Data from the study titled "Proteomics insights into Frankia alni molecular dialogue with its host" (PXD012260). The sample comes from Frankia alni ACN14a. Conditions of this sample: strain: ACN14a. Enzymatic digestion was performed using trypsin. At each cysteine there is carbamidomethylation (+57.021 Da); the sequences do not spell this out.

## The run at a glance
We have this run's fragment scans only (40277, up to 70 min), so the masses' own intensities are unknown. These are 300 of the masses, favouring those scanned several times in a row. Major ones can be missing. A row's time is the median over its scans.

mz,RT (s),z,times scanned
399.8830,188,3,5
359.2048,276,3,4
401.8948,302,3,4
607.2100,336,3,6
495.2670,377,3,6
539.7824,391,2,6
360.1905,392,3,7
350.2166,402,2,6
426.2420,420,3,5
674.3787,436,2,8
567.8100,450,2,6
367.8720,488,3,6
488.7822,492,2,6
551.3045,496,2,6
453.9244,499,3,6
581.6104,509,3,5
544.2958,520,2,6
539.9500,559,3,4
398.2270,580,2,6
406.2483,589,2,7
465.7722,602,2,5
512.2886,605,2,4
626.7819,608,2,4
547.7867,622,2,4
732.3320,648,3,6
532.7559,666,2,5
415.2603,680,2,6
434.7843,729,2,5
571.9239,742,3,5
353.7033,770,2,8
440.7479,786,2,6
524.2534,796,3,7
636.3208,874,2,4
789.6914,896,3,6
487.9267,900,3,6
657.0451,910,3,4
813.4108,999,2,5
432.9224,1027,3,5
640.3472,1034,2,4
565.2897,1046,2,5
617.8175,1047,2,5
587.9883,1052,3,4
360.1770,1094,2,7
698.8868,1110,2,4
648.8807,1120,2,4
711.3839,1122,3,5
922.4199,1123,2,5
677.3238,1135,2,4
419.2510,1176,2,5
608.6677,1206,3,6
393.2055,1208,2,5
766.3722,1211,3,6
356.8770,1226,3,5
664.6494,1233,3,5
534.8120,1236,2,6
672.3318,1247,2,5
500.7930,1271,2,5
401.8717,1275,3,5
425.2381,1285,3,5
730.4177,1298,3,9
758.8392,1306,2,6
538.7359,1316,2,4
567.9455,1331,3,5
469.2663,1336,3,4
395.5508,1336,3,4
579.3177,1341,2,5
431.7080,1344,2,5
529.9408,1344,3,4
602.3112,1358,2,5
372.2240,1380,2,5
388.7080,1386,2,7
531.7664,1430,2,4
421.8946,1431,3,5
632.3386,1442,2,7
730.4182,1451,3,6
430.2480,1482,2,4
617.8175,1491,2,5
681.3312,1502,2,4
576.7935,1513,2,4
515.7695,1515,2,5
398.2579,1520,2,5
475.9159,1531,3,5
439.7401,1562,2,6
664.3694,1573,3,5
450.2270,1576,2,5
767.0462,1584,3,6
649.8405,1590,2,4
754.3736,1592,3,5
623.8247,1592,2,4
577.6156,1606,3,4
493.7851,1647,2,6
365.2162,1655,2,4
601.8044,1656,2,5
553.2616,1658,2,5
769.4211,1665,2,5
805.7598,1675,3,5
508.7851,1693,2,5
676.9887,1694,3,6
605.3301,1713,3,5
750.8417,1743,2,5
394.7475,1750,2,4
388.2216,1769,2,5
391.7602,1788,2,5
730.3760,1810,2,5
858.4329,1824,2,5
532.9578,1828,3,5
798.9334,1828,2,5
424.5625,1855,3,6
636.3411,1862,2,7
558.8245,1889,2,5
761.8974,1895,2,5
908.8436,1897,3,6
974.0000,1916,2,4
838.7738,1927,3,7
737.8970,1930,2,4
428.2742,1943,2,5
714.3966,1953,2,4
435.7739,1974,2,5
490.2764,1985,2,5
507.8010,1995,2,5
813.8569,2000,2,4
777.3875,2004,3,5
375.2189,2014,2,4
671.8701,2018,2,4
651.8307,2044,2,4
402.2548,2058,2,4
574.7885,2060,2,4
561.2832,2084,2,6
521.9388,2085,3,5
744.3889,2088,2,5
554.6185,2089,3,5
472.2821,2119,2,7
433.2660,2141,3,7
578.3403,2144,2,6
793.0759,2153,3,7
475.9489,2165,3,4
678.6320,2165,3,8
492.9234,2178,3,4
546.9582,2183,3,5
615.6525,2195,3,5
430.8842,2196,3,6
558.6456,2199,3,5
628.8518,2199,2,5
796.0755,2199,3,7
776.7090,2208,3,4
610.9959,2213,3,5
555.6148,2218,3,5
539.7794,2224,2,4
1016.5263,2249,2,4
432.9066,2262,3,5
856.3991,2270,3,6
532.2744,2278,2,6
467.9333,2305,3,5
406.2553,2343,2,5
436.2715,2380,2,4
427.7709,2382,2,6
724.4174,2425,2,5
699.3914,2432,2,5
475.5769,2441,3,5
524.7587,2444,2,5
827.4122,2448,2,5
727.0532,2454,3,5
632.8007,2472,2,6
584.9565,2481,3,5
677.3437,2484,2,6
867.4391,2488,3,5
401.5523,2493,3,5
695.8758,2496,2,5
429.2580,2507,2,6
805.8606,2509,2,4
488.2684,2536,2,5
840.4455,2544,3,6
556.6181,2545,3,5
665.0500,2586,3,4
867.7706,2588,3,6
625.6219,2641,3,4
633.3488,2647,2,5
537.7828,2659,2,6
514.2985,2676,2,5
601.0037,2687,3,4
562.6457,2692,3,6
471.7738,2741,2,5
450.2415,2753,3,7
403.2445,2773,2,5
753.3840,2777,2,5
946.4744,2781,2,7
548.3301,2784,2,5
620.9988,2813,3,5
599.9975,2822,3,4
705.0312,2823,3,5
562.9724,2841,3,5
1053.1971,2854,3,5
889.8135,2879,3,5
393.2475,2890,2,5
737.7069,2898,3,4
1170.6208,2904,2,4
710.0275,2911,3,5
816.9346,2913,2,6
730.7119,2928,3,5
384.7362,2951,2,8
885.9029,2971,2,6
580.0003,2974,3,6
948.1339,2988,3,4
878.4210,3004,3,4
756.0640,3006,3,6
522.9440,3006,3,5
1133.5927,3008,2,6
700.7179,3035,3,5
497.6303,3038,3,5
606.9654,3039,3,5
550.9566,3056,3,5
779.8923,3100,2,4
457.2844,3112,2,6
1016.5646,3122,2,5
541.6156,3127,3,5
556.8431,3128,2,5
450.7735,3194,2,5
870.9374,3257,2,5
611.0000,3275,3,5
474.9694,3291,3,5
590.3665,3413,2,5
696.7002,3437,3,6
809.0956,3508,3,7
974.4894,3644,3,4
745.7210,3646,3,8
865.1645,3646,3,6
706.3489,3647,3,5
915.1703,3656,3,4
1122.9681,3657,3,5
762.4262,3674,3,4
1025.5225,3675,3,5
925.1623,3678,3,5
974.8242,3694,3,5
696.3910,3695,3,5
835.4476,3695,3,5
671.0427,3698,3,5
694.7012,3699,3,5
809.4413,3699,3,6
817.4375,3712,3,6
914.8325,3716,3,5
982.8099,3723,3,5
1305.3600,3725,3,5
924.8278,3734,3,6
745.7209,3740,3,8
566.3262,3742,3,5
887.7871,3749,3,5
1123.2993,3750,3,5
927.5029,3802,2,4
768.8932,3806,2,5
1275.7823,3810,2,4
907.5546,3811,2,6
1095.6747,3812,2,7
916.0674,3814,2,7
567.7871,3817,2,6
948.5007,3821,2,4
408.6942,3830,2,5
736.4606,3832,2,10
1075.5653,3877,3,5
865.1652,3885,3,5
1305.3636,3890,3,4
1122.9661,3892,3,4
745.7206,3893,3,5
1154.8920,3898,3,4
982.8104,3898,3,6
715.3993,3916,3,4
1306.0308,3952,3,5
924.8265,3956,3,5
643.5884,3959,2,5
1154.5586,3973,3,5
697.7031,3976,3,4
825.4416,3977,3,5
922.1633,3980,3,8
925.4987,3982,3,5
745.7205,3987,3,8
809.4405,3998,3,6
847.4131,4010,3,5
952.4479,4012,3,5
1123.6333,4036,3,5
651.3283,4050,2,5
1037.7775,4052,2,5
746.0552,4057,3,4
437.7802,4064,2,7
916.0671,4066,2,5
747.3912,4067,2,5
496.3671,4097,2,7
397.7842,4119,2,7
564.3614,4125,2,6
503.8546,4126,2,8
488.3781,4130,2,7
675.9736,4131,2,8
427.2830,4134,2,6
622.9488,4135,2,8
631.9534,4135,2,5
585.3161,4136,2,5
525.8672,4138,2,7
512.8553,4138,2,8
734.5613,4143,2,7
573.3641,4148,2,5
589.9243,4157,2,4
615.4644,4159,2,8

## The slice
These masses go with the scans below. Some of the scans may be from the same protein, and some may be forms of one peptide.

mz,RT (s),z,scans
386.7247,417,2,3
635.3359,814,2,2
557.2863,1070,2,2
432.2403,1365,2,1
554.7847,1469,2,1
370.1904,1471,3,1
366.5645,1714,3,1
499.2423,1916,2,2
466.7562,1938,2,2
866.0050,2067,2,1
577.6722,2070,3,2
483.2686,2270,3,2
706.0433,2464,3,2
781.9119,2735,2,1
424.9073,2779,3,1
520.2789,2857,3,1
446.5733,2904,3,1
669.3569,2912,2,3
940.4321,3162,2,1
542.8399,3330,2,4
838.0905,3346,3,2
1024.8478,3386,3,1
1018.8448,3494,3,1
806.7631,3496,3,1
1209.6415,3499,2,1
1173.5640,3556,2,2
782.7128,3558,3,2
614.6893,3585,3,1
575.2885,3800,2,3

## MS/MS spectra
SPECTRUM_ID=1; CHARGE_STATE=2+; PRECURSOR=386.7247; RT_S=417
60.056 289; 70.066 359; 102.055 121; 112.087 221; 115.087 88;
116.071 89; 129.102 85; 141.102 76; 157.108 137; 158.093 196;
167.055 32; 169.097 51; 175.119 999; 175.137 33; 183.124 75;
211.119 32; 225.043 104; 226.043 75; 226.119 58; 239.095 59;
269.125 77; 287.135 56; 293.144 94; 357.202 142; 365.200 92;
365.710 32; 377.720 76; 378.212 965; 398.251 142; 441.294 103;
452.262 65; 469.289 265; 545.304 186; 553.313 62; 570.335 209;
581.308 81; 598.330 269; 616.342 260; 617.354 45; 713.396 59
Putative peptide: RAGLAER
Chance of being right: 0.99
Protein: Glucose-6-phosphate isomerase (pgi, Q0RUK4)
Fragment ions:
* 102.055 = imm E
* 112.087 = imm R-NH3
* 157.108 = y1-H2O
* 158.093 = y1-NH3
* 175.119 = y1
* 211.119 = b2-NH3
* 287.135 = y2-NH3
* 377.720 = precursor-H2O++
* 378.212 = precursor-NH3++
* 398.251 = b4
* 441.294 = a5
* 452.262 = b5-NH3
* 469.289 = b5
* 545.304 = y5
* 570.335 = a6
* 581.308 = b6-NH3
* 598.330 = b6
* 616.342 = y6

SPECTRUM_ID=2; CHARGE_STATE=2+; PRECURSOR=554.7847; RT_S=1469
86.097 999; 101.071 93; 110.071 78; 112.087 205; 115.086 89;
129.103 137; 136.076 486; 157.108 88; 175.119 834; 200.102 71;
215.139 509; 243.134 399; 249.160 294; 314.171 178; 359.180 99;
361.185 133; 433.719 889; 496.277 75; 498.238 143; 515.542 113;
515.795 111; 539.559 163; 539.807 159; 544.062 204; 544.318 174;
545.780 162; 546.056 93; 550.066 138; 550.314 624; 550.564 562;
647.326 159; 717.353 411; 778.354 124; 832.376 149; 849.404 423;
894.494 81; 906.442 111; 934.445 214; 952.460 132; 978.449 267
Putative peptide: IEAMFRGER
Chance of being right: 0.98
Protein: Glucose-6-phosphate isomerase (pgi, Q0RUK4)
Fragment ions:
* 86.097 = imm L/I
* 112.087 = imm R-NH3
* 157.108 = y1-H2O
* 175.119 = y1
* 215.139 = a2
* 243.134 = b2
* 314.171 = b3
* 361.185 = y3
* 433.719 = y7++
* 498.238 = y8++
* 545.780 = precursor-H2O++
* 647.326 = y5-NH3
* 849.404 = y7-NH3
* 934.445 = b8
* 978.449 = y8-NH3

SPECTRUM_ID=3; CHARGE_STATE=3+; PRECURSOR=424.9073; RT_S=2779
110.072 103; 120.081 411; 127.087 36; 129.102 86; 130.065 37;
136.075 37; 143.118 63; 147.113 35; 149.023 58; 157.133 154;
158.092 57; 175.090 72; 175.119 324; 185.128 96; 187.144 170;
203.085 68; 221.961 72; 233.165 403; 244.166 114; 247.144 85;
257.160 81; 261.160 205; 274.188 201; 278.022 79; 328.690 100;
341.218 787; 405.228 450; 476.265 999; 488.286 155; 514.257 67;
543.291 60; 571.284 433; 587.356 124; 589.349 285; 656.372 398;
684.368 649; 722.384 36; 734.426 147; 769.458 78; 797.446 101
Putative peptide: ERVEGLLAMVR
Chance of being right: 0.99
Protein: ABC-type (ATP-binding cassette-type) ATPase (FRAAL5769, Q0RDR5)
Fragment ions:
* 157.133 = int. LA-CO
* 158.092 = y1-NH3
* 175.090 = int. AM-CO
* 175.119 = y1
* 185.128 = int. LA
* 203.085 = int. AM
* 257.160 = y2-NH3
* 274.188 = y2
* 405.228 = y3
* 476.265 = y4
* 514.257 = b4
* 543.291 = a5
* 571.284 = b5
* 589.349 = y5
* 656.372 = a6
* 684.368 = b6
* 769.458 = a7
* 797.446 = b7

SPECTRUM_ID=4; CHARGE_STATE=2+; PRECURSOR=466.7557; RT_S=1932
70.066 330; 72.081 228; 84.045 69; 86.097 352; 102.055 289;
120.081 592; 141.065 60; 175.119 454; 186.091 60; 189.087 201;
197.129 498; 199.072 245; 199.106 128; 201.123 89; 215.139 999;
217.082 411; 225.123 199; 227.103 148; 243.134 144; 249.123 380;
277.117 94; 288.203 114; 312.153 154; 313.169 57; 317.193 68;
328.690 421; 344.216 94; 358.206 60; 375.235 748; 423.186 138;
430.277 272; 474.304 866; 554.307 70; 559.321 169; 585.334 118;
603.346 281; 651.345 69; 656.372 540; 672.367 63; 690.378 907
Putative peptide: ELSEVSLR
Chance of being right: 0.99
Protein: Glucose-6-phosphate isomerase (pgi, Q0RUK4)
Fragment ions:
* 72.081 = imm V
* 84.045 = imm E-H2O
* 86.097 = imm L/I
* 102.055 = a1
* 175.119 = y1
* 189.087 = int. SE-CO
* 199.072 = int. SE-H2O
* 201.123 = int. LS
* 215.139 = a2
* 217.082 = int. SE
* 225.123 = b2-H2O
* 243.134 = b2
* 288.203 = y2
* 312.153 = b3-H2O
* 358.206 = y3-NH3
* 375.235 = y3
* 474.304 = y4
* 585.334 = y5-H2O
* 603.346 = y5
* 672.367 = y6-H2O
* 690.378 = y6

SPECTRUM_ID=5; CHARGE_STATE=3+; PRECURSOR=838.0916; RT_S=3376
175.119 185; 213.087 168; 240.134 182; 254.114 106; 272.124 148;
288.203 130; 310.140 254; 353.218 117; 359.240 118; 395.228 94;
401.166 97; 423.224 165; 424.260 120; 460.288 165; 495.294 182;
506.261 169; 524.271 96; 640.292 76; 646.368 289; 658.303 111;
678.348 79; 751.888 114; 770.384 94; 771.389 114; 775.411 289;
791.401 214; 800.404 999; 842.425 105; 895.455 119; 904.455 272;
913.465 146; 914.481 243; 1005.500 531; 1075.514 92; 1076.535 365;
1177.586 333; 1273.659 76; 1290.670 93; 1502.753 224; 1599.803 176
Putative peptide: STTEPAALAAPPDITATEEWTALR
Chance of being right: 0.99
Protein: Glucose-6-phosphate isomerase (pgi, Q0RUK4)
Fragment ions:
* 175.119 = y1
* 213.087 = int. PD
* 240.134 = int. PAA
* 272.124 = b3-H2O
* 288.203 = y2
* 310.140 = int. PPD
* 353.218 = int. PAAL
* 359.240 = y3
* 401.166 = b4-H2O
* 423.224 = int. PPDI
* 460.288 = y4
* 495.294 = int. PAALAA
* 524.271 = int. PPDIT
* 640.292 = b7-H2O
* 646.368 = y5
* 658.303 = b7
* 771.389 = b8
* 775.411 = y6
* 791.401 = y14-H2O++
* 800.404 = y14++
* 842.425 = b9
* 895.455 = b10-H2O
* 904.455 = y7
* 913.465 = b10
* 1005.500 = y8
* 1076.535 = y9
* 1177.586 = y10
* 1290.670 = y11
* 1502.753 = y13
* 1599.803 = y14

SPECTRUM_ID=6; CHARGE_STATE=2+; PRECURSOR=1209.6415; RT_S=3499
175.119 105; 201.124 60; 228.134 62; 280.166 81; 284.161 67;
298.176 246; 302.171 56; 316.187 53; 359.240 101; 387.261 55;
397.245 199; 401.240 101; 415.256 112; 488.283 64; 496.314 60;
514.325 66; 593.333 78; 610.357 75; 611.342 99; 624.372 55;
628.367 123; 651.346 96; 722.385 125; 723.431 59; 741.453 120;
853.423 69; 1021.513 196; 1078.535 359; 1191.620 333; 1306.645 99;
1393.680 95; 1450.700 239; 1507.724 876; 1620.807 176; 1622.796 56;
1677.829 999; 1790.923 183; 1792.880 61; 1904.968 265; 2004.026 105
Putative peptide: ITTVVNIGIGGSDLGPAMAYEALR
Chance of being right: 0.99
Protein: Glucose-6-phosphate isomerase (pgi, Q0RUK4)
Fragment ions:
* 175.119 = y1
* 201.124 = int. TV
* 228.134 = int. NI
* 284.161 = int. TTV-H2O
* 298.176 = b3-H2O
* 302.171 = int. TTV
* 316.187 = b3
* 359.240 = y3
* 387.261 = a4
* 397.245 = b4-H2O
* 401.240 = int. TTVV
* 415.256 = b4
* 488.283 = y4
* 496.314 = b5-H2O
* 514.325 = b5
* 610.357 = b6-H2O
* 611.342 = b6-NH3
* 628.367 = b6
* 651.346 = y5
* 722.385 = y6
* 741.453 = b7
* 853.423 = y7
* 1021.513 = y9
* 1078.535 = y10
* 1191.620 = y11
* 1306.645 = y12
* 1393.680 = y13
* 1450.700 = y14
* 1507.724 = y15
* 1620.807 = y16
* 1677.829 = y17
* 1790.923 = y18
* 1904.968 = y19
* 2004.026 = y20

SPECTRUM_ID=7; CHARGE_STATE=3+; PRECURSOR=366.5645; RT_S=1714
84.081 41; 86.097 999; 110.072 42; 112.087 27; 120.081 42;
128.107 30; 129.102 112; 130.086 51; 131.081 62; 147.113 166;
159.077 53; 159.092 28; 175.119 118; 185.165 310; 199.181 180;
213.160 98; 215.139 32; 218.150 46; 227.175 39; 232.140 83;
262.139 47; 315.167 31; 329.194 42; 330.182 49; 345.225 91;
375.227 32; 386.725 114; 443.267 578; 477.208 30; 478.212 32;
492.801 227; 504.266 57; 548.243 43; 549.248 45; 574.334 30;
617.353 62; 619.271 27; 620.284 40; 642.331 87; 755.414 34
Putative peptide: IVLLSSRPGR
Chance of being right: 0.99
Protein: ABC-type (ATP-binding cassette-type) ATPase (FRAAL5769, Q0RDR5)
Fragment ions:
* 86.097 = imm L/I
* 112.087 = imm R-NH3
* 175.119 = y1
* 185.165 = a2
* 199.181 = int. LL-CO
* 213.160 = b2
* 227.175 = int. LL
* 232.140 = y2
* 329.194 = y3
* 330.182 = y6++
* 386.725 = y7++
* 443.267 = y8++
* 492.801 = y9++
* 642.331 = y6-NH3
* 755.414 = y7-NH3

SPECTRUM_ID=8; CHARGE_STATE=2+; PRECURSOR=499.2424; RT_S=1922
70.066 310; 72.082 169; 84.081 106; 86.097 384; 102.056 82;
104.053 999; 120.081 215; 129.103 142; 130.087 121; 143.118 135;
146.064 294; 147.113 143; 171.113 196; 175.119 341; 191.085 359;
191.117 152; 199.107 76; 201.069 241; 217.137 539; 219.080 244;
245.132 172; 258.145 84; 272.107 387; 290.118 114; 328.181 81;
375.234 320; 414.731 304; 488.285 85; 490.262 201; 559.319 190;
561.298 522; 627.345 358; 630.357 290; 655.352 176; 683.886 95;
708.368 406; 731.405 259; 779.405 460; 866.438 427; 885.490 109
Putative peptide: MSAFADTVR
Chance of being right: 0.99
Protein: Glucose-6-phosphate isomerase (pgi, Q0RUK4)
Fragment ions:
* 72.082 = imm V
* 104.053 = imm M
* 120.081 = imm F
* 175.119 = y1
* 191.085 = a2
* 201.069 = b2-H2O
* 219.080 = b2
* 272.107 = b3-H2O
* 290.118 = b3
* 375.234 = y3
* 490.262 = y4
* 561.298 = y5
* 708.368 = y6
* 779.405 = y7
* 866.438 = y8

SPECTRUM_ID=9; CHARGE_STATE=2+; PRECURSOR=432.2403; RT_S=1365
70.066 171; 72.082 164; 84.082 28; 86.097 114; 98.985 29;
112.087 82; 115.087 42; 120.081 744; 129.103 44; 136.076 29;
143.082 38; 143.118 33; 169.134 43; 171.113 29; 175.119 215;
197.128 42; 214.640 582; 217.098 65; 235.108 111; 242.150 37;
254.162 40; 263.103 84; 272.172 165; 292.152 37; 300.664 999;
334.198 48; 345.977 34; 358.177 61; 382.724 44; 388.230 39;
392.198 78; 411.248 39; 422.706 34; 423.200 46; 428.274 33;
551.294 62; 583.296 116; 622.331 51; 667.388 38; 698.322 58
Putative peptide: AAVAYGVGR
Chance of being right: 0.90
Protein: Diaminopimelate decarboxylase (lysA, Q0RD94)
Fragment ions:
* 72.082 = imm V
* 112.087 = imm R-NH3
* 115.087 = a2
* 136.076 = imm Y
* 143.082 = b2
* 175.119 = y1
* 242.150 = b3
* 388.230 = y4
* 551.294 = y5
* 622.331 = y6

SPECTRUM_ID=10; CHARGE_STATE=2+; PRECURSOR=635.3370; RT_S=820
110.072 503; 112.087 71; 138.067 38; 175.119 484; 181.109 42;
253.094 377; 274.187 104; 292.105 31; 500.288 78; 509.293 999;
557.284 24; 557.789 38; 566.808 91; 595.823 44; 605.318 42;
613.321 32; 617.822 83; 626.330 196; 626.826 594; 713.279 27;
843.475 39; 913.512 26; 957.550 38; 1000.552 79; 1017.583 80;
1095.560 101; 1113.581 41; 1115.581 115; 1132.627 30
Putative peptide: HDSSTNALIRR
Chance of being right: 0.90
Protein: Glucose-6-phosphate isomerase (pgi, Q0RUK4)
Fragment ions:
* 110.072 = imm H
* 112.087 = imm R-NH3
* 175.119 = y1
* 253.094 = b2
* 500.288 = y9-H2O++
* 509.293 = y9++
* 566.808 = y10++
* 626.330 = precursor-H2O++
* 626.826 = precursor-NH3++
* 713.279 = b7
* 1000.552 = y9-NH3
* 1017.583 = y9
* 1095.560 = b10
* 1115.581 = y10-NH3

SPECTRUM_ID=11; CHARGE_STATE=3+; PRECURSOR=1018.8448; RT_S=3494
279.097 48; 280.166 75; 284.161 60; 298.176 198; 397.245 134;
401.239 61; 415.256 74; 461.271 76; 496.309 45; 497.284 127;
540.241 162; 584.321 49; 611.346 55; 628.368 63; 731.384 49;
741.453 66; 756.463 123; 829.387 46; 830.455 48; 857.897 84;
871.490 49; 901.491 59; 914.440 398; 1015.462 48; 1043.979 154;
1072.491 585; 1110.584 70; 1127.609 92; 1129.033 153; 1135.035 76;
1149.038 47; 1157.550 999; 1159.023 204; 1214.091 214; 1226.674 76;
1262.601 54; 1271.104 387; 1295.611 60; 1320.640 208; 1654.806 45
Compared with scan 6, this peptide measures about 636.24 Da heavier. Recurring here: scan 6's b4, b6 and b7.
Putative peptide: ITTVVNIGIGGSDLGPAMAYEALRDYSDR
Chance of being right: 0.90
Protein: Glucose-6-phosphate isomerase (pgi, Q0RUK4)
Fragment ions:
* 279.097 = int. DY
* 298.176 = b3-H2O
* 397.245 = b4-H2O
* 401.239 = int. TTVV
* 415.256 = b4
* 496.309 = b5-H2O
* 540.241 = y4
* 611.346 = b6-NH3
* 628.368 = b6
* 741.453 = b7
* 829.387 = y14++
* 857.897 = y15++
* 914.440 = y16++
* 1015.462 = y18++
* 1043.979 = y19++
* 1072.491 = y20++
* 1129.033 = y21++
* 1149.038 = y22-NH3++
* 1157.550 = y22++
* 1214.091 = y23++
* 1262.601 = y24-NH3++
* 1271.104 = y24++
* 1320.640 = y25++

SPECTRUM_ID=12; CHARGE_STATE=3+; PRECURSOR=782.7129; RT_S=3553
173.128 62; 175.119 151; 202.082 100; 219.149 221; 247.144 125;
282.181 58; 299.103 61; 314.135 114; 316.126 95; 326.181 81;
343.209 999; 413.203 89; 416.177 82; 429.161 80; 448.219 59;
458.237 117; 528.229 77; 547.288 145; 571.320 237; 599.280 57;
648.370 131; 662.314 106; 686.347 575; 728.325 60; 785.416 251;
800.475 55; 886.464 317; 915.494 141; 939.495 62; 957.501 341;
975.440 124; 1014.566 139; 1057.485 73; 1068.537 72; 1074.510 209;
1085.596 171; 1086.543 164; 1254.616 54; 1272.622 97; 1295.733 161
Putative peptide: FVSNVDPTDVWEATVDLDPAR
Chance of being right: 0.99
Protein: Glucose-6-phosphate isomerase (pgi, Q0RUK4)
Fragment ions:
* 175.119 = y1
* 202.082 = int. SN
* 219.149 = a2
* 247.144 = b2
* 314.135 = int. DPT
* 316.126 = int. WE
* 326.181 = y3-NH3
* 343.209 = y3
* 413.203 = int. VDPT
* 416.177 = int. SNVD
* 429.161 = int. DPTD
* 448.219 = b4
* 458.237 = y4
* 547.288 = b5
* 571.320 = y5
* 599.280 = int. PTDVW
* 662.314 = b6
* 686.347 = y6
* 728.325 = int. PTDVWE
* 785.416 = y7
* 886.464 = y8
* 939.495 = y9-H2O
* 957.501 = y9
* 975.440 = b9
* 1057.485 = b10-NH3
* 1068.537 = y10-H2O
* 1074.510 = b10
* 1086.543 = y10
* 1254.616 = y11-H2O
* 1272.622 = y11

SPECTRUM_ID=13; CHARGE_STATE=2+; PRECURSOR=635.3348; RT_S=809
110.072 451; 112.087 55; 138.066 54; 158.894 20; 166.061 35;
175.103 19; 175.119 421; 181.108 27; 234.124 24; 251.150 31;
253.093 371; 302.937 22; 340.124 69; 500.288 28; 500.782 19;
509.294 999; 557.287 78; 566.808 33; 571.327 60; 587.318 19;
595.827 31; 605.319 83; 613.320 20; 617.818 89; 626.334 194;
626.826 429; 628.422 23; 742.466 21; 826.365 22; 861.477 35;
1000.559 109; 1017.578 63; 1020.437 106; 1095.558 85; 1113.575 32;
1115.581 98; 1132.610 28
Same precursor as scan 10 and at about the same time. Shared peaks include that scan's b2, b10, y1, y9, y9++ and y10++.
Putative peptide: HDSSTNALIRR
Chance of being right: 0.99
Protein: Glucose-6-phosphate isomerase (pgi, Q0RUK4)
Fragment ions:
* 110.072 = imm H
* 112.087 = imm R-NH3
* 175.119 = y1
* 253.093 = b2
* 340.124 = b3
* 500.288 = y9-H2O++
* 500.782 = y9-NH3++
* 509.294 = y9++
* 566.808 = y10++
* 626.334 = precursor-H2O++
* 626.826 = precursor-NH3++
* 628.422 = y5
* 742.466 = y6
* 826.365 = b8
* 1000.559 = y9-NH3
* 1017.578 = y9
* 1095.558 = b10
* 1115.581 = y10-NH3
* 1132.610 = y10

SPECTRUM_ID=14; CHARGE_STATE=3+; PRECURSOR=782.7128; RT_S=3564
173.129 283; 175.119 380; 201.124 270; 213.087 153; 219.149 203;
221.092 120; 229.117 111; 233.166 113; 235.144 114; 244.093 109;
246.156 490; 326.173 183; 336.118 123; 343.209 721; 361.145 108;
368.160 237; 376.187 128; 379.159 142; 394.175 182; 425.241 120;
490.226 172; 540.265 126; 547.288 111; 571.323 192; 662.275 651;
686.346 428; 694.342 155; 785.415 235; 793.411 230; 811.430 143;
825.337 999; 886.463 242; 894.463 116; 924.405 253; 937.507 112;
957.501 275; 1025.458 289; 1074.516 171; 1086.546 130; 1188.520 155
Same precursor as scan 12 and at about the same time. The peaks in common include scan 12's y1, y3, y5, y6, y7, y8, y9 and y10.
Putative peptide: FVSNVDPTDVWEATVDLDPAR
Chance of being right: 0.99
Protein: Glucose-6-phosphate isomerase (pgi, Q0RUK4)
Fragment ions:
* 175.119 = y1
* 219.149 = a2
* 246.156 = y2
* 326.173 = int. LDP
* 343.209 = y3
* 547.288 = b5
* 571.323 = y5
* 686.346 = y6
* 785.415 = y7
* 886.463 = y8
* 957.501 = y9
* 1074.516 = b10
* 1086.546 = y10

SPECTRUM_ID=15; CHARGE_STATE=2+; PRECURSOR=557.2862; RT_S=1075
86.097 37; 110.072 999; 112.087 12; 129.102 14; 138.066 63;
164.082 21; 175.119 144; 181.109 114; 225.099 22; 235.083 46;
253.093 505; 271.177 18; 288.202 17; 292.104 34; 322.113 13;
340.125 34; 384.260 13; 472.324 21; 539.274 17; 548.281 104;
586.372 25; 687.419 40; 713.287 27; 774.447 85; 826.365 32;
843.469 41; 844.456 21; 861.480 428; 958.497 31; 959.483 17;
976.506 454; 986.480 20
Compared with scan 13, this peptide measures about 156.10 Da lighter. The peaks in common include scan 13's b2, b3, b8 and y1. Shifted by that mass: scan 13's y5 to 472.324 (y4 here), y6 to 586.372 (y5 here), y9 to 861.480 (y8 here), y10 to 976.506 (y9 here).
Putative peptide: HDSSTNALIR
Chance of being right: 0.99
Protein: Glucose-6-phosphate isomerase (pgi, Q0RUK4)
Fragment ions:
* 86.097 = imm L/I
* 110.072 = imm H
* 112.087 = imm R-NH3
* 175.119 = y1
* 225.099 = a2
* 235.083 = b2-H2O
* 253.093 = b2
* 271.177 = y2-NH3
* 288.202 = y2
* 322.113 = b3-H2O
* 340.125 = b3
* 384.260 = y3-NH3
* 472.324 = y4
* 548.281 = precursor-H2O++
* 586.372 = y5
* 687.419 = y6
* 713.287 = b7
* 774.447 = y7
* 826.365 = b8
* 843.469 = y8-H2O
* 844.456 = y8-NH3
* 861.480 = y8
* 958.497 = y9-H2O
* 959.483 = y9-NH3
* 976.506 = y9

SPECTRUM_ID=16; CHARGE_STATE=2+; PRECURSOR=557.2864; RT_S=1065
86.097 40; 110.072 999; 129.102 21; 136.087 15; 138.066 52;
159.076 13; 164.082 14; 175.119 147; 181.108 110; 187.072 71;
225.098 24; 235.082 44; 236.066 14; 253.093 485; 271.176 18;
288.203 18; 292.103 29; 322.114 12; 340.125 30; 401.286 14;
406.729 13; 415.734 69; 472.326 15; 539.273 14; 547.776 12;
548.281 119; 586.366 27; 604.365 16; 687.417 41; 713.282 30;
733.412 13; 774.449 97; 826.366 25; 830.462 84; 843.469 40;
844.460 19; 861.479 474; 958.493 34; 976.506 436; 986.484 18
Same precursor as scan 15 and at about the same time. The peaks in common include that scan's y1, y2, y4, y5, y6, y7, y8 and y9.
Putative peptide: HDSSTNALIR
Chance of being right: 0.99
Protein: Glucose-6-phosphate isomerase (pgi, Q0RUK4)
Fragment ions:
* 86.097 = imm L/I
* 110.072 = imm H
* 175.119 = y1
* 225.098 = a2
* 235.082 = b2-H2O
* 253.093 = b2
* 271.176 = y2-NH3
* 288.203 = y2
* 322.114 = b3-H2O
* 340.125 = b3
* 401.286 = y3
* 472.326 = y4
* 548.281 = precursor-H2O++
* 586.366 = y5
* 687.417 = y6
* 713.282 = b7
* 774.449 = y7
* 826.366 = b8
* 843.469 = y8-H2O
* 844.460 = y8-NH3
* 861.479 = y8
* 958.493 = y9-H2O
* 976.506 = y9

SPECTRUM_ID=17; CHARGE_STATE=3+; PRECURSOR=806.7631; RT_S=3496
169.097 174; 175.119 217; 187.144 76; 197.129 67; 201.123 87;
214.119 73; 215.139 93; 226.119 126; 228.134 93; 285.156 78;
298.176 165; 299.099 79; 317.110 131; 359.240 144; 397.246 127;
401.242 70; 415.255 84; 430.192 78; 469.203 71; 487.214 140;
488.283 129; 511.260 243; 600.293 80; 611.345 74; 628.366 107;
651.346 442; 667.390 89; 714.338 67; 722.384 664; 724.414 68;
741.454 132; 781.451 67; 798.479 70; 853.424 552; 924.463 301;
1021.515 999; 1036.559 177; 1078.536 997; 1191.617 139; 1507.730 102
The same neutral mass as scan 6, in a different charge state and at about the same time. Recurring here: that scan's y4, y5, y6, y7, y9, y10, y11 and y15.
Putative peptide: ITTVVNIGIGGSDLGPAMAYEALR
Chance of being right: 0.99
Protein: Glucose-6-phosphate isomerase (pgi, Q0RUK4)
Fragment ions:
* 169.097 = int. PA
* 175.119 = y1
* 187.144 = a2
* 197.129 = b2-H2O
* 201.123 = int. TV
* 214.119 = int. VN
* 215.139 = b2
* 226.119 = int. GPA
* 228.134 = int. NI
* 285.156 = int. NIG
* 298.176 = b3-H2O
* 317.110 = int. GGSD
* 359.240 = y3
* 397.246 = b4-H2O
* 401.242 = int. TTVV
* 415.255 = b4
* 488.283 = y4
* 511.260 = y9++
* 611.345 = b6-NH3
* 628.366 = b6
* 651.346 = y5
* 722.384 = y6
* 741.454 = b7
* 781.451 = b8-NH3
* 798.479 = b8
* 853.424 = y7
* 924.463 = y8
* 1021.515 = y9
* 1078.536 = y10
* 1191.617 = y11
* 1507.730 = y15

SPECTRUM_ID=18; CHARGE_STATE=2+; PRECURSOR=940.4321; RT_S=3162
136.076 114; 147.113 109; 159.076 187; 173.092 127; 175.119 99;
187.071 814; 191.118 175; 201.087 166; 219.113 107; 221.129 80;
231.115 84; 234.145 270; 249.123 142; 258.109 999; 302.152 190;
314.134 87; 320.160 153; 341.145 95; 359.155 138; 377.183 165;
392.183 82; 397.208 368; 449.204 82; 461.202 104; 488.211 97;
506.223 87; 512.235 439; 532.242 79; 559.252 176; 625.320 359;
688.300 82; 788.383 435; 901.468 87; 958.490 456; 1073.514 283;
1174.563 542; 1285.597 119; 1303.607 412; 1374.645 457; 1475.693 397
Putative peptide: GEAFTAETDGLYLDYSK
Chance of being right: 0.99
Protein: Glucose-6-phosphate isomerase (pgi, Q0RUK4)
Fragment ions:
* 136.076 = imm Y
* 147.113 = y1
* 159.076 = a2
* 173.092 = int. TA
* 187.071 = b2
* 191.118 = int. AF-CO
* 201.087 = int. EA
* 219.113 = int. AF
* 221.129 = int. FT-CO
* 231.115 = int. FT-H2O
* 234.145 = y2
* 249.123 = int. FT
* 258.109 = b3
* 302.152 = int. AFT-H2O
* 320.160 = int. AFT
* 392.183 = int. YLD
* 397.208 = y3
* 449.204 = int. EAFT
* 488.211 = b5-H2O
* 506.223 = b5
* 512.235 = y4
* 559.252 = b6-H2O
* 625.320 = y5
* 688.300 = b7-H2O
* 788.383 = y6
* 901.468 = y7
* 958.490 = y8
* 1073.514 = y9
* 1174.563 = y10
* 1285.597 = y11-H2O
* 1303.607 = y11
* 1374.645 = y12
* 1475.693 = y13

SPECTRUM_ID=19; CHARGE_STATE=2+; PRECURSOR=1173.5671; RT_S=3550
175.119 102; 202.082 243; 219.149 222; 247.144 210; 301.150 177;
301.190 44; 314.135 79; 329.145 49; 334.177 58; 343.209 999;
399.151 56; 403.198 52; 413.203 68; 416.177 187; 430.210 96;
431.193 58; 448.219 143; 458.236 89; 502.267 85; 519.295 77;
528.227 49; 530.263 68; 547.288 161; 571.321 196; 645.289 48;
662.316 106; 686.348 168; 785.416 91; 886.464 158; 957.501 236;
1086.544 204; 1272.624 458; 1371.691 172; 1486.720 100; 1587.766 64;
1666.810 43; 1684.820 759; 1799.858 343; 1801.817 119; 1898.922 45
The same neutral mass as scan 12, in a different charge state and at about the same time. Recurring here: that scan's y4, y5, y6, y7, y8, y9, y10 and y11.
Putative peptide: FVSNVDPTDVWEATVDLDPAR
Chance of being right: 0.99
Protein: Glucose-6-phosphate isomerase (pgi, Q0RUK4)
Fragment ions:
* 175.119 = y1
* 202.082 = int. SN
* 219.149 = a2
* 247.144 = b2
* 301.150 = int. VSN
* 314.135 = int. DPT
* 329.145 = int. NVD
* 334.177 = b3
* 343.209 = y3
* 413.203 = int. VDPT
* 416.177 = int. SNVD
* 430.210 = b4-H2O
* 431.193 = b4-NH3
* 448.219 = b4
* 458.236 = y4
* 519.295 = a5
* 530.263 = b5-NH3
* 547.288 = b5
* 571.321 = y5
* 645.289 = b6-NH3
* 662.316 = b6
* 686.348 = y6
* 785.416 = y7
* 886.464 = y8
* 957.501 = y9
* 1086.544 = y10
* 1272.624 = y11
* 1371.691 = y12
* 1486.720 = y13
* 1587.766 = y14
* 1666.810 = y15-H2O
* 1684.820 = y15
* 1799.858 = y16
* 1898.922 = y17

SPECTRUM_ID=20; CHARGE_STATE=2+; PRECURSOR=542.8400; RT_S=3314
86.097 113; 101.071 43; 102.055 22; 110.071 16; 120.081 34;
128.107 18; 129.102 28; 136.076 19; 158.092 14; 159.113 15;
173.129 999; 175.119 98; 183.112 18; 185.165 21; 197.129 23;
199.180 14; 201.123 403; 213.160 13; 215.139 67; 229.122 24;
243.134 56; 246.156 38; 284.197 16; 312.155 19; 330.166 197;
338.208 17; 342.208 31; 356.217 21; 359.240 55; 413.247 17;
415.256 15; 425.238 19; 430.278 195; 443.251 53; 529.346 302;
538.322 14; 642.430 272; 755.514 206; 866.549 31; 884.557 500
Putative peptide: TVELLVALAR
Chance of being right: 0.99
Protein: Glucose-6-phosphate isomerase (pgi, Q0RUK4)
Fragment ions:
* 86.097 = imm L/I
* 102.055 = imm E
* 158.092 = y1-NH3
* 173.129 = a2
* 175.119 = y1
* 183.112 = b2-H2O
* 185.165 = int. LV-CO
* 201.123 = b2
* 213.160 = int. LV
* 215.139 = int. EL-CO
* 243.134 = int. EL
* 246.156 = y2
* 284.197 = int. LVA
* 312.155 = b3-H2O
* 330.166 = b3
* 338.208 = int. ELL-H2O
* 356.217 = int. ELL
* 359.240 = y3
* 413.247 = y4-NH3
* 415.256 = a4
* 425.238 = b4-H2O
* 430.278 = y4
* 443.251 = b4
* 529.346 = y5
* 538.322 = b5-H2O
* 642.430 = y6
* 755.514 = y7
* 866.549 = y8-H2O
* 884.557 = y8

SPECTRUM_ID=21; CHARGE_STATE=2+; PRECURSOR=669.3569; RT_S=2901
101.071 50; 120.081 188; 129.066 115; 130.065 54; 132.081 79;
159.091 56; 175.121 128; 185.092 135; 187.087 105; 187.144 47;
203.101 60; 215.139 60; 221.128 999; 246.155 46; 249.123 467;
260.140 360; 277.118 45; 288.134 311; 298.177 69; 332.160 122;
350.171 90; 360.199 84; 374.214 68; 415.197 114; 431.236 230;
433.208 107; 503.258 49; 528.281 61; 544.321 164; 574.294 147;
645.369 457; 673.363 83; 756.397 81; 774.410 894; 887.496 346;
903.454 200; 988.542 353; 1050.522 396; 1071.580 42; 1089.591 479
Putative peptide: TFTTLETLANAR
Chance of being right: 0.99
Protein: Glucose-6-phosphate isomerase (pgi, Q0RUK4)
Fragment ions:
* 120.081 = imm F
* 175.121 = y1
* 185.092 = int. TT-H2O
* 187.144 = int. TL-CO
* 203.101 = int. TT
* 215.139 = int. TL
* 221.128 = a2
* 246.155 = y2
* 249.123 = b2
* 332.160 = b3-H2O
* 350.171 = b3
* 360.199 = y3
* 431.236 = y4
* 433.208 = b4-H2O
* 544.321 = y5
* 645.369 = y6
* 756.397 = y7-H2O
* 774.410 = y7
* 887.496 = y8
* 988.542 = y9
* 1071.580 = y10-H2O
* 1089.591 = y10
Likely interfering peptide: TWFETVAEAQR [z=2] - b2 288.134, y3 374.214, y4 503.258, y5 574.294, y6 673.363, y8 903.454, y9 1050.522

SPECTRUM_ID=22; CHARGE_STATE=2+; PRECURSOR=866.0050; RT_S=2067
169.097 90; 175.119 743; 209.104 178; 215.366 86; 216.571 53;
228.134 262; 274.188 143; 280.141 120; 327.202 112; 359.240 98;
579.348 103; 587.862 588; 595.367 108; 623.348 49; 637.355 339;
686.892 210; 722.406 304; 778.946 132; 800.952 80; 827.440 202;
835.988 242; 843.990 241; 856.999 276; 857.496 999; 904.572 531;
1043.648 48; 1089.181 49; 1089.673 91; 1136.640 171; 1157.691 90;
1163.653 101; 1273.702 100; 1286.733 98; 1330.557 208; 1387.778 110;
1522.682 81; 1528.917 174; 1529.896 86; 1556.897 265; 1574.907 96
Putative peptide: INVTENRPVLHVALR
Chance of being right: 0.99
Protein: Glucose-6-phosphate isomerase (pgi, Q0RUK4)
Fragment ions:
* 175.119 = y1
* 228.134 = b2
* 327.202 = b3
* 359.240 = y3
* 579.348 = y10-NH3++
* 587.862 = y10++
* 595.367 = y5
* 637.355 = b11++
* 686.892 = b12++
* 722.406 = b13++
* 778.946 = b14++
* 800.952 = y14-NH3++
* 827.440 = b7
* 856.999 = precursor-H2O++
* 857.496 = precursor-NH3++
* 904.572 = y8
* 1043.648 = y9-NH3
* 1136.640 = b10
* 1157.691 = y10-NH3
* 1273.702 = b11
* 1286.733 = y11-NH3
* 1387.778 = y12-NH3
* 1556.897 = b14

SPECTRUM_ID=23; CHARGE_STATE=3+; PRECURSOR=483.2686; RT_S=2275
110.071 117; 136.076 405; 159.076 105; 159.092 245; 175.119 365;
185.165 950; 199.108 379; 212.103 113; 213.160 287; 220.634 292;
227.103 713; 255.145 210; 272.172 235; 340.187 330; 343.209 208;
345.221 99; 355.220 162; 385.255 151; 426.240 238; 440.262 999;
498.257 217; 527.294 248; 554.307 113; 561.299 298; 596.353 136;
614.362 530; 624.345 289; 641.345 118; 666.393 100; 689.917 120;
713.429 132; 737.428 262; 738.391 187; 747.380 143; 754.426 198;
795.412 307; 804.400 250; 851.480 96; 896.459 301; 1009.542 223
Putative peptide: IVPELTGPNSPAPR
Chance of being right: 0.99
Protein: Glucose-6-phosphate isomerase (pgi, Q0RUK4)
Fragment ions:
* 159.076 = int. TG
* 175.119 = y1
* 185.165 = a2
* 199.108 = int. PE-CO
* 212.103 = int. PN
* 213.160 = b2
* 220.634 = y4++
* 227.103 = int. PE
* 255.145 = y2-NH3
* 272.172 = y2
* 340.187 = int. PEL
* 343.209 = y3
* 440.262 = y4
* 498.257 = int. PELTG
* 527.294 = y5
* 738.391 = y7
* 795.412 = y8
* 896.459 = y9
* 1009.542 = y10
Likely interfering peptide: APGRLEIVGTAPLR [z=3] - y3 385.255, y6 614.362, b6 624.345, y7 713.429, b7 737.428

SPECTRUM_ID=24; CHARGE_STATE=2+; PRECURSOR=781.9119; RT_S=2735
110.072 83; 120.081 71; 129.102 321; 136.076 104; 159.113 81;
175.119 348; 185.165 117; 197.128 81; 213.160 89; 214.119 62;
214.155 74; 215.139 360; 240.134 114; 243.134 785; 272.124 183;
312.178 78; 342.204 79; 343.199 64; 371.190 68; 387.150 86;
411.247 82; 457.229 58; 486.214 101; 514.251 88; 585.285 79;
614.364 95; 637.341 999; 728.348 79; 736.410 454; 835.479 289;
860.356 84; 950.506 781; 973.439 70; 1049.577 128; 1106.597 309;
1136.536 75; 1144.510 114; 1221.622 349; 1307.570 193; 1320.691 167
Putative peptide: IEVDGVDVVPEVHR
Chance of being right: 0.99
Protein: Glucose-6-phosphate isomerase (pgi, Q0RUK4)
Fragment ions:
* 110.072 = imm H
* 175.119 = y1
* 197.128 = int. VP
* 215.139 = a2
* 243.134 = b2
* 272.124 = int. VDG
* 312.178 = y2
* 342.204 = b3
* 371.190 = int. VDGV
* 387.150 = int. DGVD
* 411.247 = y3
* 457.229 = b4
* 514.251 = b5
* 637.341 = y5
* 728.348 = b7
* 736.410 = y6
* 835.479 = y7
* 950.506 = y8
* 1049.577 = y9
* 1106.597 = y10
* 1221.622 = y11
* 1320.691 = y12
Likely interfering peptide: EKYGNLFEMYDR [z=2] - y6 860.356, y7 973.439, y9 1144.510, y10 1307.570

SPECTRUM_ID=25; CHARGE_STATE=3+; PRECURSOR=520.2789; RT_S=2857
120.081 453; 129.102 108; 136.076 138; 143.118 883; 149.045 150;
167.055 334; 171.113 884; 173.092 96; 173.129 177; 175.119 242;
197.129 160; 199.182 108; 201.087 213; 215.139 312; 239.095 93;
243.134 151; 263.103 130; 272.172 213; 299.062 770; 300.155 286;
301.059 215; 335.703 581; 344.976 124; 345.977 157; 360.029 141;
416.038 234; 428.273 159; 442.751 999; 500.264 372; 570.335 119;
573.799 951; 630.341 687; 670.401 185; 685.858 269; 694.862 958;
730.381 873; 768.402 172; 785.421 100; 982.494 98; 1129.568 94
Putative peptide: VAEIFDVDIERPR
Chance of being right: 0.99
Protein: ABC-type (ATP-binding cassette-type) ATPase (FRAAL5769, Q0RDR5)
Fragment ions:
* 120.081 = imm F
* 143.118 = a2
* 171.113 = b2
* 173.092 = int. AE-CO
* 175.119 = y1
* 201.087 = int. AE
* 215.139 = int. EI-CO
* 243.134 = int. EI
* 263.103 = int. FD
* 272.172 = y2
* 300.155 = b3
* 335.703 = y5++
* 428.273 = y3
* 442.751 = y7++
* 500.264 = y8++
* 573.799 = y9++
* 630.341 = y10++
* 670.401 = y5
* 685.858 = y11-H2O++
* 694.862 = y11++
* 730.381 = y12++
* 768.402 = y6-NH3
* 785.421 = y6
* 982.494 = y8-NH3
* 1129.568 = y9-NH3

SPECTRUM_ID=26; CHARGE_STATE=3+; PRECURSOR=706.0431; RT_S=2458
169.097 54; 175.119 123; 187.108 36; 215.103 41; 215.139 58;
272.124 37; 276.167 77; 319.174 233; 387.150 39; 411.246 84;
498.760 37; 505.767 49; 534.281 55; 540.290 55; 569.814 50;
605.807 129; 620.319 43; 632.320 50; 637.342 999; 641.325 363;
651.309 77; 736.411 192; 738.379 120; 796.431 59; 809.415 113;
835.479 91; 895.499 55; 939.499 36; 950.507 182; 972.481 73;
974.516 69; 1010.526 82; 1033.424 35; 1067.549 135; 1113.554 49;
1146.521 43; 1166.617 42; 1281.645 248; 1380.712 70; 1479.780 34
Compared with scan 24, the neutral mass is about 553.30 Da heavier. The peaks in common include that scan's y1, y3, y5, y6, y7 and y8. Shifted by that mass: that scan's b2 to 796.431 (b8 here), b3 to 895.499 (b9 here), b4 to 1010.526 (b10 here), b5 to 1067.549 (b11 here), b7 to 1281.645 (b13 here).
Putative peptide: APAGTRIEVDGVDVVPEVHR
Chance of being right: 0.99
Protein: Glucose-6-phosphate isomerase (pgi, Q0RUK4)
Fragment ions:
* 169.097 = b2
* 175.119 = y1
* 187.108 = int. VD-CO
* 215.103 = int. VD
* 272.124 = int. VDG
* 319.174 = y5++
* 387.150 = int. DGVD
* 411.246 = y3
* 505.767 = b10++
* 534.281 = b11++
* 540.290 = y4
* 620.319 = y5-NH3
* 632.320 = b13-H2O++
* 637.342 = y5
* 641.325 = b13++
* 736.411 = y6
* 796.431 = b8
* 835.479 = y7
* 895.499 = b9
* 950.507 = y8
* 974.516 = y18++
* 1010.526 = b10
* 1067.549 = b11
* 1166.617 = b12
* 1281.645 = b13
* 1380.712 = b14
* 1479.780 = b15

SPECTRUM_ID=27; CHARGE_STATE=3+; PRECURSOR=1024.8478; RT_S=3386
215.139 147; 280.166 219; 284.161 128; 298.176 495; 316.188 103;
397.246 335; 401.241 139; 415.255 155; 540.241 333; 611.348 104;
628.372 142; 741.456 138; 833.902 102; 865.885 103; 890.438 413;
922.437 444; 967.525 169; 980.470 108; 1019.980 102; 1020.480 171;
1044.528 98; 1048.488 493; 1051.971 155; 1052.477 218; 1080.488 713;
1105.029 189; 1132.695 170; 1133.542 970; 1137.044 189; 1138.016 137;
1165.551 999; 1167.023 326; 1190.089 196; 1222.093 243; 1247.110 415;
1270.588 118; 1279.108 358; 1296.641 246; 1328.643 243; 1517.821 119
Putative peptide: ITTVVNIGIGGSDLGPAM[Oxidation]AYEALRDYSDR as its M+2 isotope
Chance of being right: 0.90
Protein: Glucose-6-phosphate isomerase (pgi, Q0RUK4)
Fragment ions:
* 215.139 = b2
* 298.176 = b3-H2O
* 316.188 = b3
* 397.246 = b4-H2O
* 401.241 = int. TTVV
* 415.255 = b4
* 540.241 = y4
* 611.348 = b6-NH3
* 628.372 = b6
* 741.456 = b7
* 833.902 = y15-CH4SO++
* 865.885 = y15++
* 890.438 = y16-CH4SO++
* 922.437 = y16++
* 1019.980 = y19-CH4SO++
* 1020.480 = y19-CH4SO++ iso1
* 1048.488 = y20-CH4SO++
* 1051.971 = y19++
* 1052.477 = y19++ iso1
* 1080.488 = y20++
* 1105.029 = y21-CH4SO++
* 1133.542 = y22-CH4SO++
* 1137.044 = y21++
* 1165.551 = y22++
* 1190.089 = y23-CH4SO++
* 1222.093 = y23++
* 1247.110 = y24-CH4SO++
* 1270.588 = y10-NH3
* 1279.108 = y24++
* 1296.641 = y25-CH4SO++
* 1328.643 = y25++

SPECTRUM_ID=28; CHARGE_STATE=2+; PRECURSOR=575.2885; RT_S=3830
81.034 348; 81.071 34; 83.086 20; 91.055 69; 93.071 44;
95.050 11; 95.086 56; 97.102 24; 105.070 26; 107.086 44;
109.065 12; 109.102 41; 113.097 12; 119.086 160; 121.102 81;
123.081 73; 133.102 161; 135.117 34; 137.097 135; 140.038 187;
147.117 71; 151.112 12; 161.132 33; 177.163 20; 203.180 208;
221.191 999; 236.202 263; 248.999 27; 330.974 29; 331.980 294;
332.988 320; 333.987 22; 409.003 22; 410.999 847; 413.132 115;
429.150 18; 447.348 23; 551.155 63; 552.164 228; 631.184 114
Putative peptide: no peptide assigned

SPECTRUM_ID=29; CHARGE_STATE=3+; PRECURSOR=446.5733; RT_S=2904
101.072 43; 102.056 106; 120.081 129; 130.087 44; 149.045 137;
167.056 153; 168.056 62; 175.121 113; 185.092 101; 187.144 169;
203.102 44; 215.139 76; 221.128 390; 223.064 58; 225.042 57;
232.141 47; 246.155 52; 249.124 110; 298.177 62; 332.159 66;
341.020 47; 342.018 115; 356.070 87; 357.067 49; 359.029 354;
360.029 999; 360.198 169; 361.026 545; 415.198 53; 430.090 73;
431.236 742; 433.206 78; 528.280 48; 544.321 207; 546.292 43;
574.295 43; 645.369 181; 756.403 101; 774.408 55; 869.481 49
Same neutral mass as scan 21, in a different charge state and at about the same time. Shared peaks include scan 21's b2, y1, y2, y3, y4, y5, y6 and y7.
Putative peptide: TFTTLETLANAR
Chance of being right: 0.99
Protein: Glucose-6-phosphate isomerase (pgi, Q0RUK4)
Fragment ions:
* 102.056 = imm E
* 120.081 = imm F
* 175.121 = y1
* 185.092 = int. TT-H2O
* 187.144 = int. TL-CO
* 203.102 = int. TT
* 215.139 = int. TL
* 221.128 = a2
* 246.155 = y2
* 249.124 = b2
* 332.159 = b3-H2O
* 360.198 = y3
* 431.236 = y4
* 433.206 = b4-H2O
* 544.321 = y5
* 546.292 = b5-H2O
* 645.369 = y6
* 756.403 = y7-H2O
* 774.408 = y7
* 869.481 = y8-H2O

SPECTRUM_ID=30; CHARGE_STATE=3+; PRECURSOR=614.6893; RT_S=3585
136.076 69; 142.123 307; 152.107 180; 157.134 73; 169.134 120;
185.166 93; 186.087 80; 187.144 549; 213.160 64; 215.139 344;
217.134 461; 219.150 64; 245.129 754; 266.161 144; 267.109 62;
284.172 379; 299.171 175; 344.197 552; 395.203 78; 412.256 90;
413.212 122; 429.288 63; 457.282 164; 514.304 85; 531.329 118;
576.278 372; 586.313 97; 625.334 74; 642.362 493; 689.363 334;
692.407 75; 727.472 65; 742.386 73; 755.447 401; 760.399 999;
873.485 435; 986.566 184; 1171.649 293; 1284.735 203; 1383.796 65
Putative peptide: LTPFVLGQLIALYEHK
Chance of being right: 0.99
Protein: Glucose-6-phosphate isomerase (pgi, Q0RUK4)
Fragment ions:
* 136.076 = imm Y
* 185.166 = int. VL-CO
* 186.087 = int. GQ
* 187.144 = a2
* 213.160 = int. VL
* 215.139 = b2
* 217.134 = int. PF-CO
* 245.129 = int. PF
* 266.161 = y2-H2O
* 267.109 = int. EH
* 284.172 = y2
* 299.171 = int. LGQ
* 344.197 = int. PFV
* 395.203 = y3-H2O
* 412.256 = int. LGQL
* 413.212 = y3
* 457.282 = int. PFVL
* 514.304 = int. PFVLG
* 576.278 = y4
* 642.362 = int. PFVLGQ
* 689.363 = y5
* 692.407 = y12++
* 742.386 = y6-H2O
* 760.399 = y6
* 873.485 = y7
* 986.566 = y8
* 1171.649 = y10
* 1284.735 = y11
* 1383.796 = y12

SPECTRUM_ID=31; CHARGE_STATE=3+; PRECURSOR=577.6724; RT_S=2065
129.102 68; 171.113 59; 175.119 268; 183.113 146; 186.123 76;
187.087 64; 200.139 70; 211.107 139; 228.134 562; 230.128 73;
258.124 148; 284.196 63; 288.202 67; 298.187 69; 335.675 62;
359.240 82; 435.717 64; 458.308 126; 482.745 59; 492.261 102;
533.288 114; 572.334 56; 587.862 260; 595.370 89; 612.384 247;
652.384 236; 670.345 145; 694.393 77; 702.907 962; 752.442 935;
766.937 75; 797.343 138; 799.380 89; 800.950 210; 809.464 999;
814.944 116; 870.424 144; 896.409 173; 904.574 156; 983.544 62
The same neutral mass as scan 22, at another charge and at about the same time. Recurring here: that scan's b2, y1, y3, y5, y8 and y10++.
Putative peptide: INVTENRPVLHVALR
Chance of being right: 0.99
Protein: Glucose-6-phosphate isomerase (pgi, Q0RUK4)
Fragment ions:
* 171.113 = int. VA
* 175.119 = y1
* 200.139 = a2
* 211.107 = b2-NH3
* 228.134 = b2
* 284.196 = int. VAL
* 288.202 = y2
* 298.187 = y5++
* 359.240 = y3
* 458.308 = y4
* 587.862 = y10++
* 595.370 = y5
* 652.384 = y11++
* 694.393 = y12-NH3++
* 702.907 = y12++
* 752.442 = y13++
* 800.950 = y14-NH3++
* 809.464 = y14++
* 904.574 = y8

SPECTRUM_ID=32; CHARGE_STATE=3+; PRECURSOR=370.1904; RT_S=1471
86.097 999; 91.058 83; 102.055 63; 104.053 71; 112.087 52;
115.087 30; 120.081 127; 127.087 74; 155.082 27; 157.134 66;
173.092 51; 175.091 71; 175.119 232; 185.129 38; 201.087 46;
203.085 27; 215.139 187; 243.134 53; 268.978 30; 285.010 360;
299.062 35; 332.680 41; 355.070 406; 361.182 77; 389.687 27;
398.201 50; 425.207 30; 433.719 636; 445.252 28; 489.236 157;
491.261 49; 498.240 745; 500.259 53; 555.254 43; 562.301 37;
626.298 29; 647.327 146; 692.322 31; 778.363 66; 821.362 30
Same neutral mass as scan 2, at another charge and at about the same time. Shared peaks include that scan's b2, y1, y3, y7++ and y8++.
Putative peptide: IEAMFRGER
Chance of being right: 0.99
Protein: Glucose-6-phosphate isomerase (pgi, Q0RUK4)
Fragment ions:
* 86.097 = imm L/I
* 102.055 = imm E
* 104.053 = imm M
* 112.087 = imm R-NH3
* 120.081 = imm F
* 173.092 = int. EA-CO
* 175.091 = int. AM-CO
* 175.119 = y1
* 201.087 = int. EA
* 203.085 = int. AM
* 215.139 = a2
* 243.134 = b2
* 332.680 = y5++
* 361.182 = y3
* 389.687 = y6-NH3++
* 398.201 = y6++
* 425.207 = y7-NH3++
* 433.719 = y7++
* 489.236 = y8-H2O++
* 498.240 = y8++
* 500.259 = y4-NH3
* 647.327 = y5-NH3
* 778.363 = y6-NH3

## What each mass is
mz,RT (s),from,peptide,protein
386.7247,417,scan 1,RAGLAER,pgi
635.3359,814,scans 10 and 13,HDSSTNALIRR,pgi
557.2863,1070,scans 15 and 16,HDSSTNALIR,pgi
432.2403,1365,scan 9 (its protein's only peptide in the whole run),AAVAYGVGR,lysA (rests on one peptide)
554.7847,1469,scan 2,IEAMFRGER,pgi
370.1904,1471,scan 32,IEAMFRGER,pgi
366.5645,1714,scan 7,IVLLSSRPGR,ABC-type (ATP-binding cassette-type) ATPase (Q0RDR5)
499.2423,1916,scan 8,MSAFADTVR,pgi
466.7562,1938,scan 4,ELSEVSLR,pgi
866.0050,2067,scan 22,INVTENRPVLHVALR,pgi
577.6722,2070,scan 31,INVTENRPVLHVALR,pgi
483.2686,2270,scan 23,IVPELTGPNSPAPR,pgi
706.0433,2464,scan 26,APAGTRIEVDGVDVVPEVHR,pgi
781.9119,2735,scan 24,IEVDGVDVVPEVHR,pgi
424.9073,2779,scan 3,ERVEGLLAMVR,ABC-type (ATP-binding cassette-type) ATPase (Q0RDR5)
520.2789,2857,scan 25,VAEIFDVDIERPR,ABC-type (ATP-binding cassette-type) ATPase (Q0RDR5)
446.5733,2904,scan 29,TFTTLETLANAR,pgi
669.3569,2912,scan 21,TFTTLETLANAR,pgi
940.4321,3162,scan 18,GEAFTAETDGLYLDYSK,pgi
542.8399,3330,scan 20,TVELLVALAR,pgi
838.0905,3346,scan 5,STTEPAALAAPPDITATEEWTALR,pgi
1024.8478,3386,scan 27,ITTVVNIGIGGSDLGPAM[Oxidation]AYEALRDYSDR as its M+2 isotope,pgi
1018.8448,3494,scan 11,ITTVVNIGIGGSDLGPAMAYEALRDYSDR,pgi
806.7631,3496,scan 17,ITTVVNIGIGGSDLGPAMAYEALR,pgi
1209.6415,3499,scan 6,ITTVVNIGIGGSDLGPAMAYEALR,pgi
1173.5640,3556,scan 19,FVSNVDPTDVWEATVDLDPAR,pgi
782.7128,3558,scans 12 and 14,FVSNVDPTDVWEATVDLDPAR,pgi
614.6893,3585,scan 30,LTPFVLGQLIALYEHK,pgi
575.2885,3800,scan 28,unlabelled,-

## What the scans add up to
- Scans 1, 2, 4, 5, 6, 8, 10, 11, 12, 13, 14, 15, 16, 17, 18, 19, 20, 21, 22, 23, 24, 26, 27, 29, 30, 31 and 32: 18 peptides of Glucose-6-phosphate isomerase (pgi, Q0RUK4). These scans cover residues 13-36, 41-48, 58-74, 81-141, 146-154, 166-194, 200-220, 229-240, 494-509 and 537-561 of its 565 residues.
- Scans 3, 7 and 25: 3 peptides of ABC-type (ATP-binding cassette-type) ATPase (FRAAL5769, Q0RDR5). These scans cover residues 112-122 and 204-226 of its 253 residues.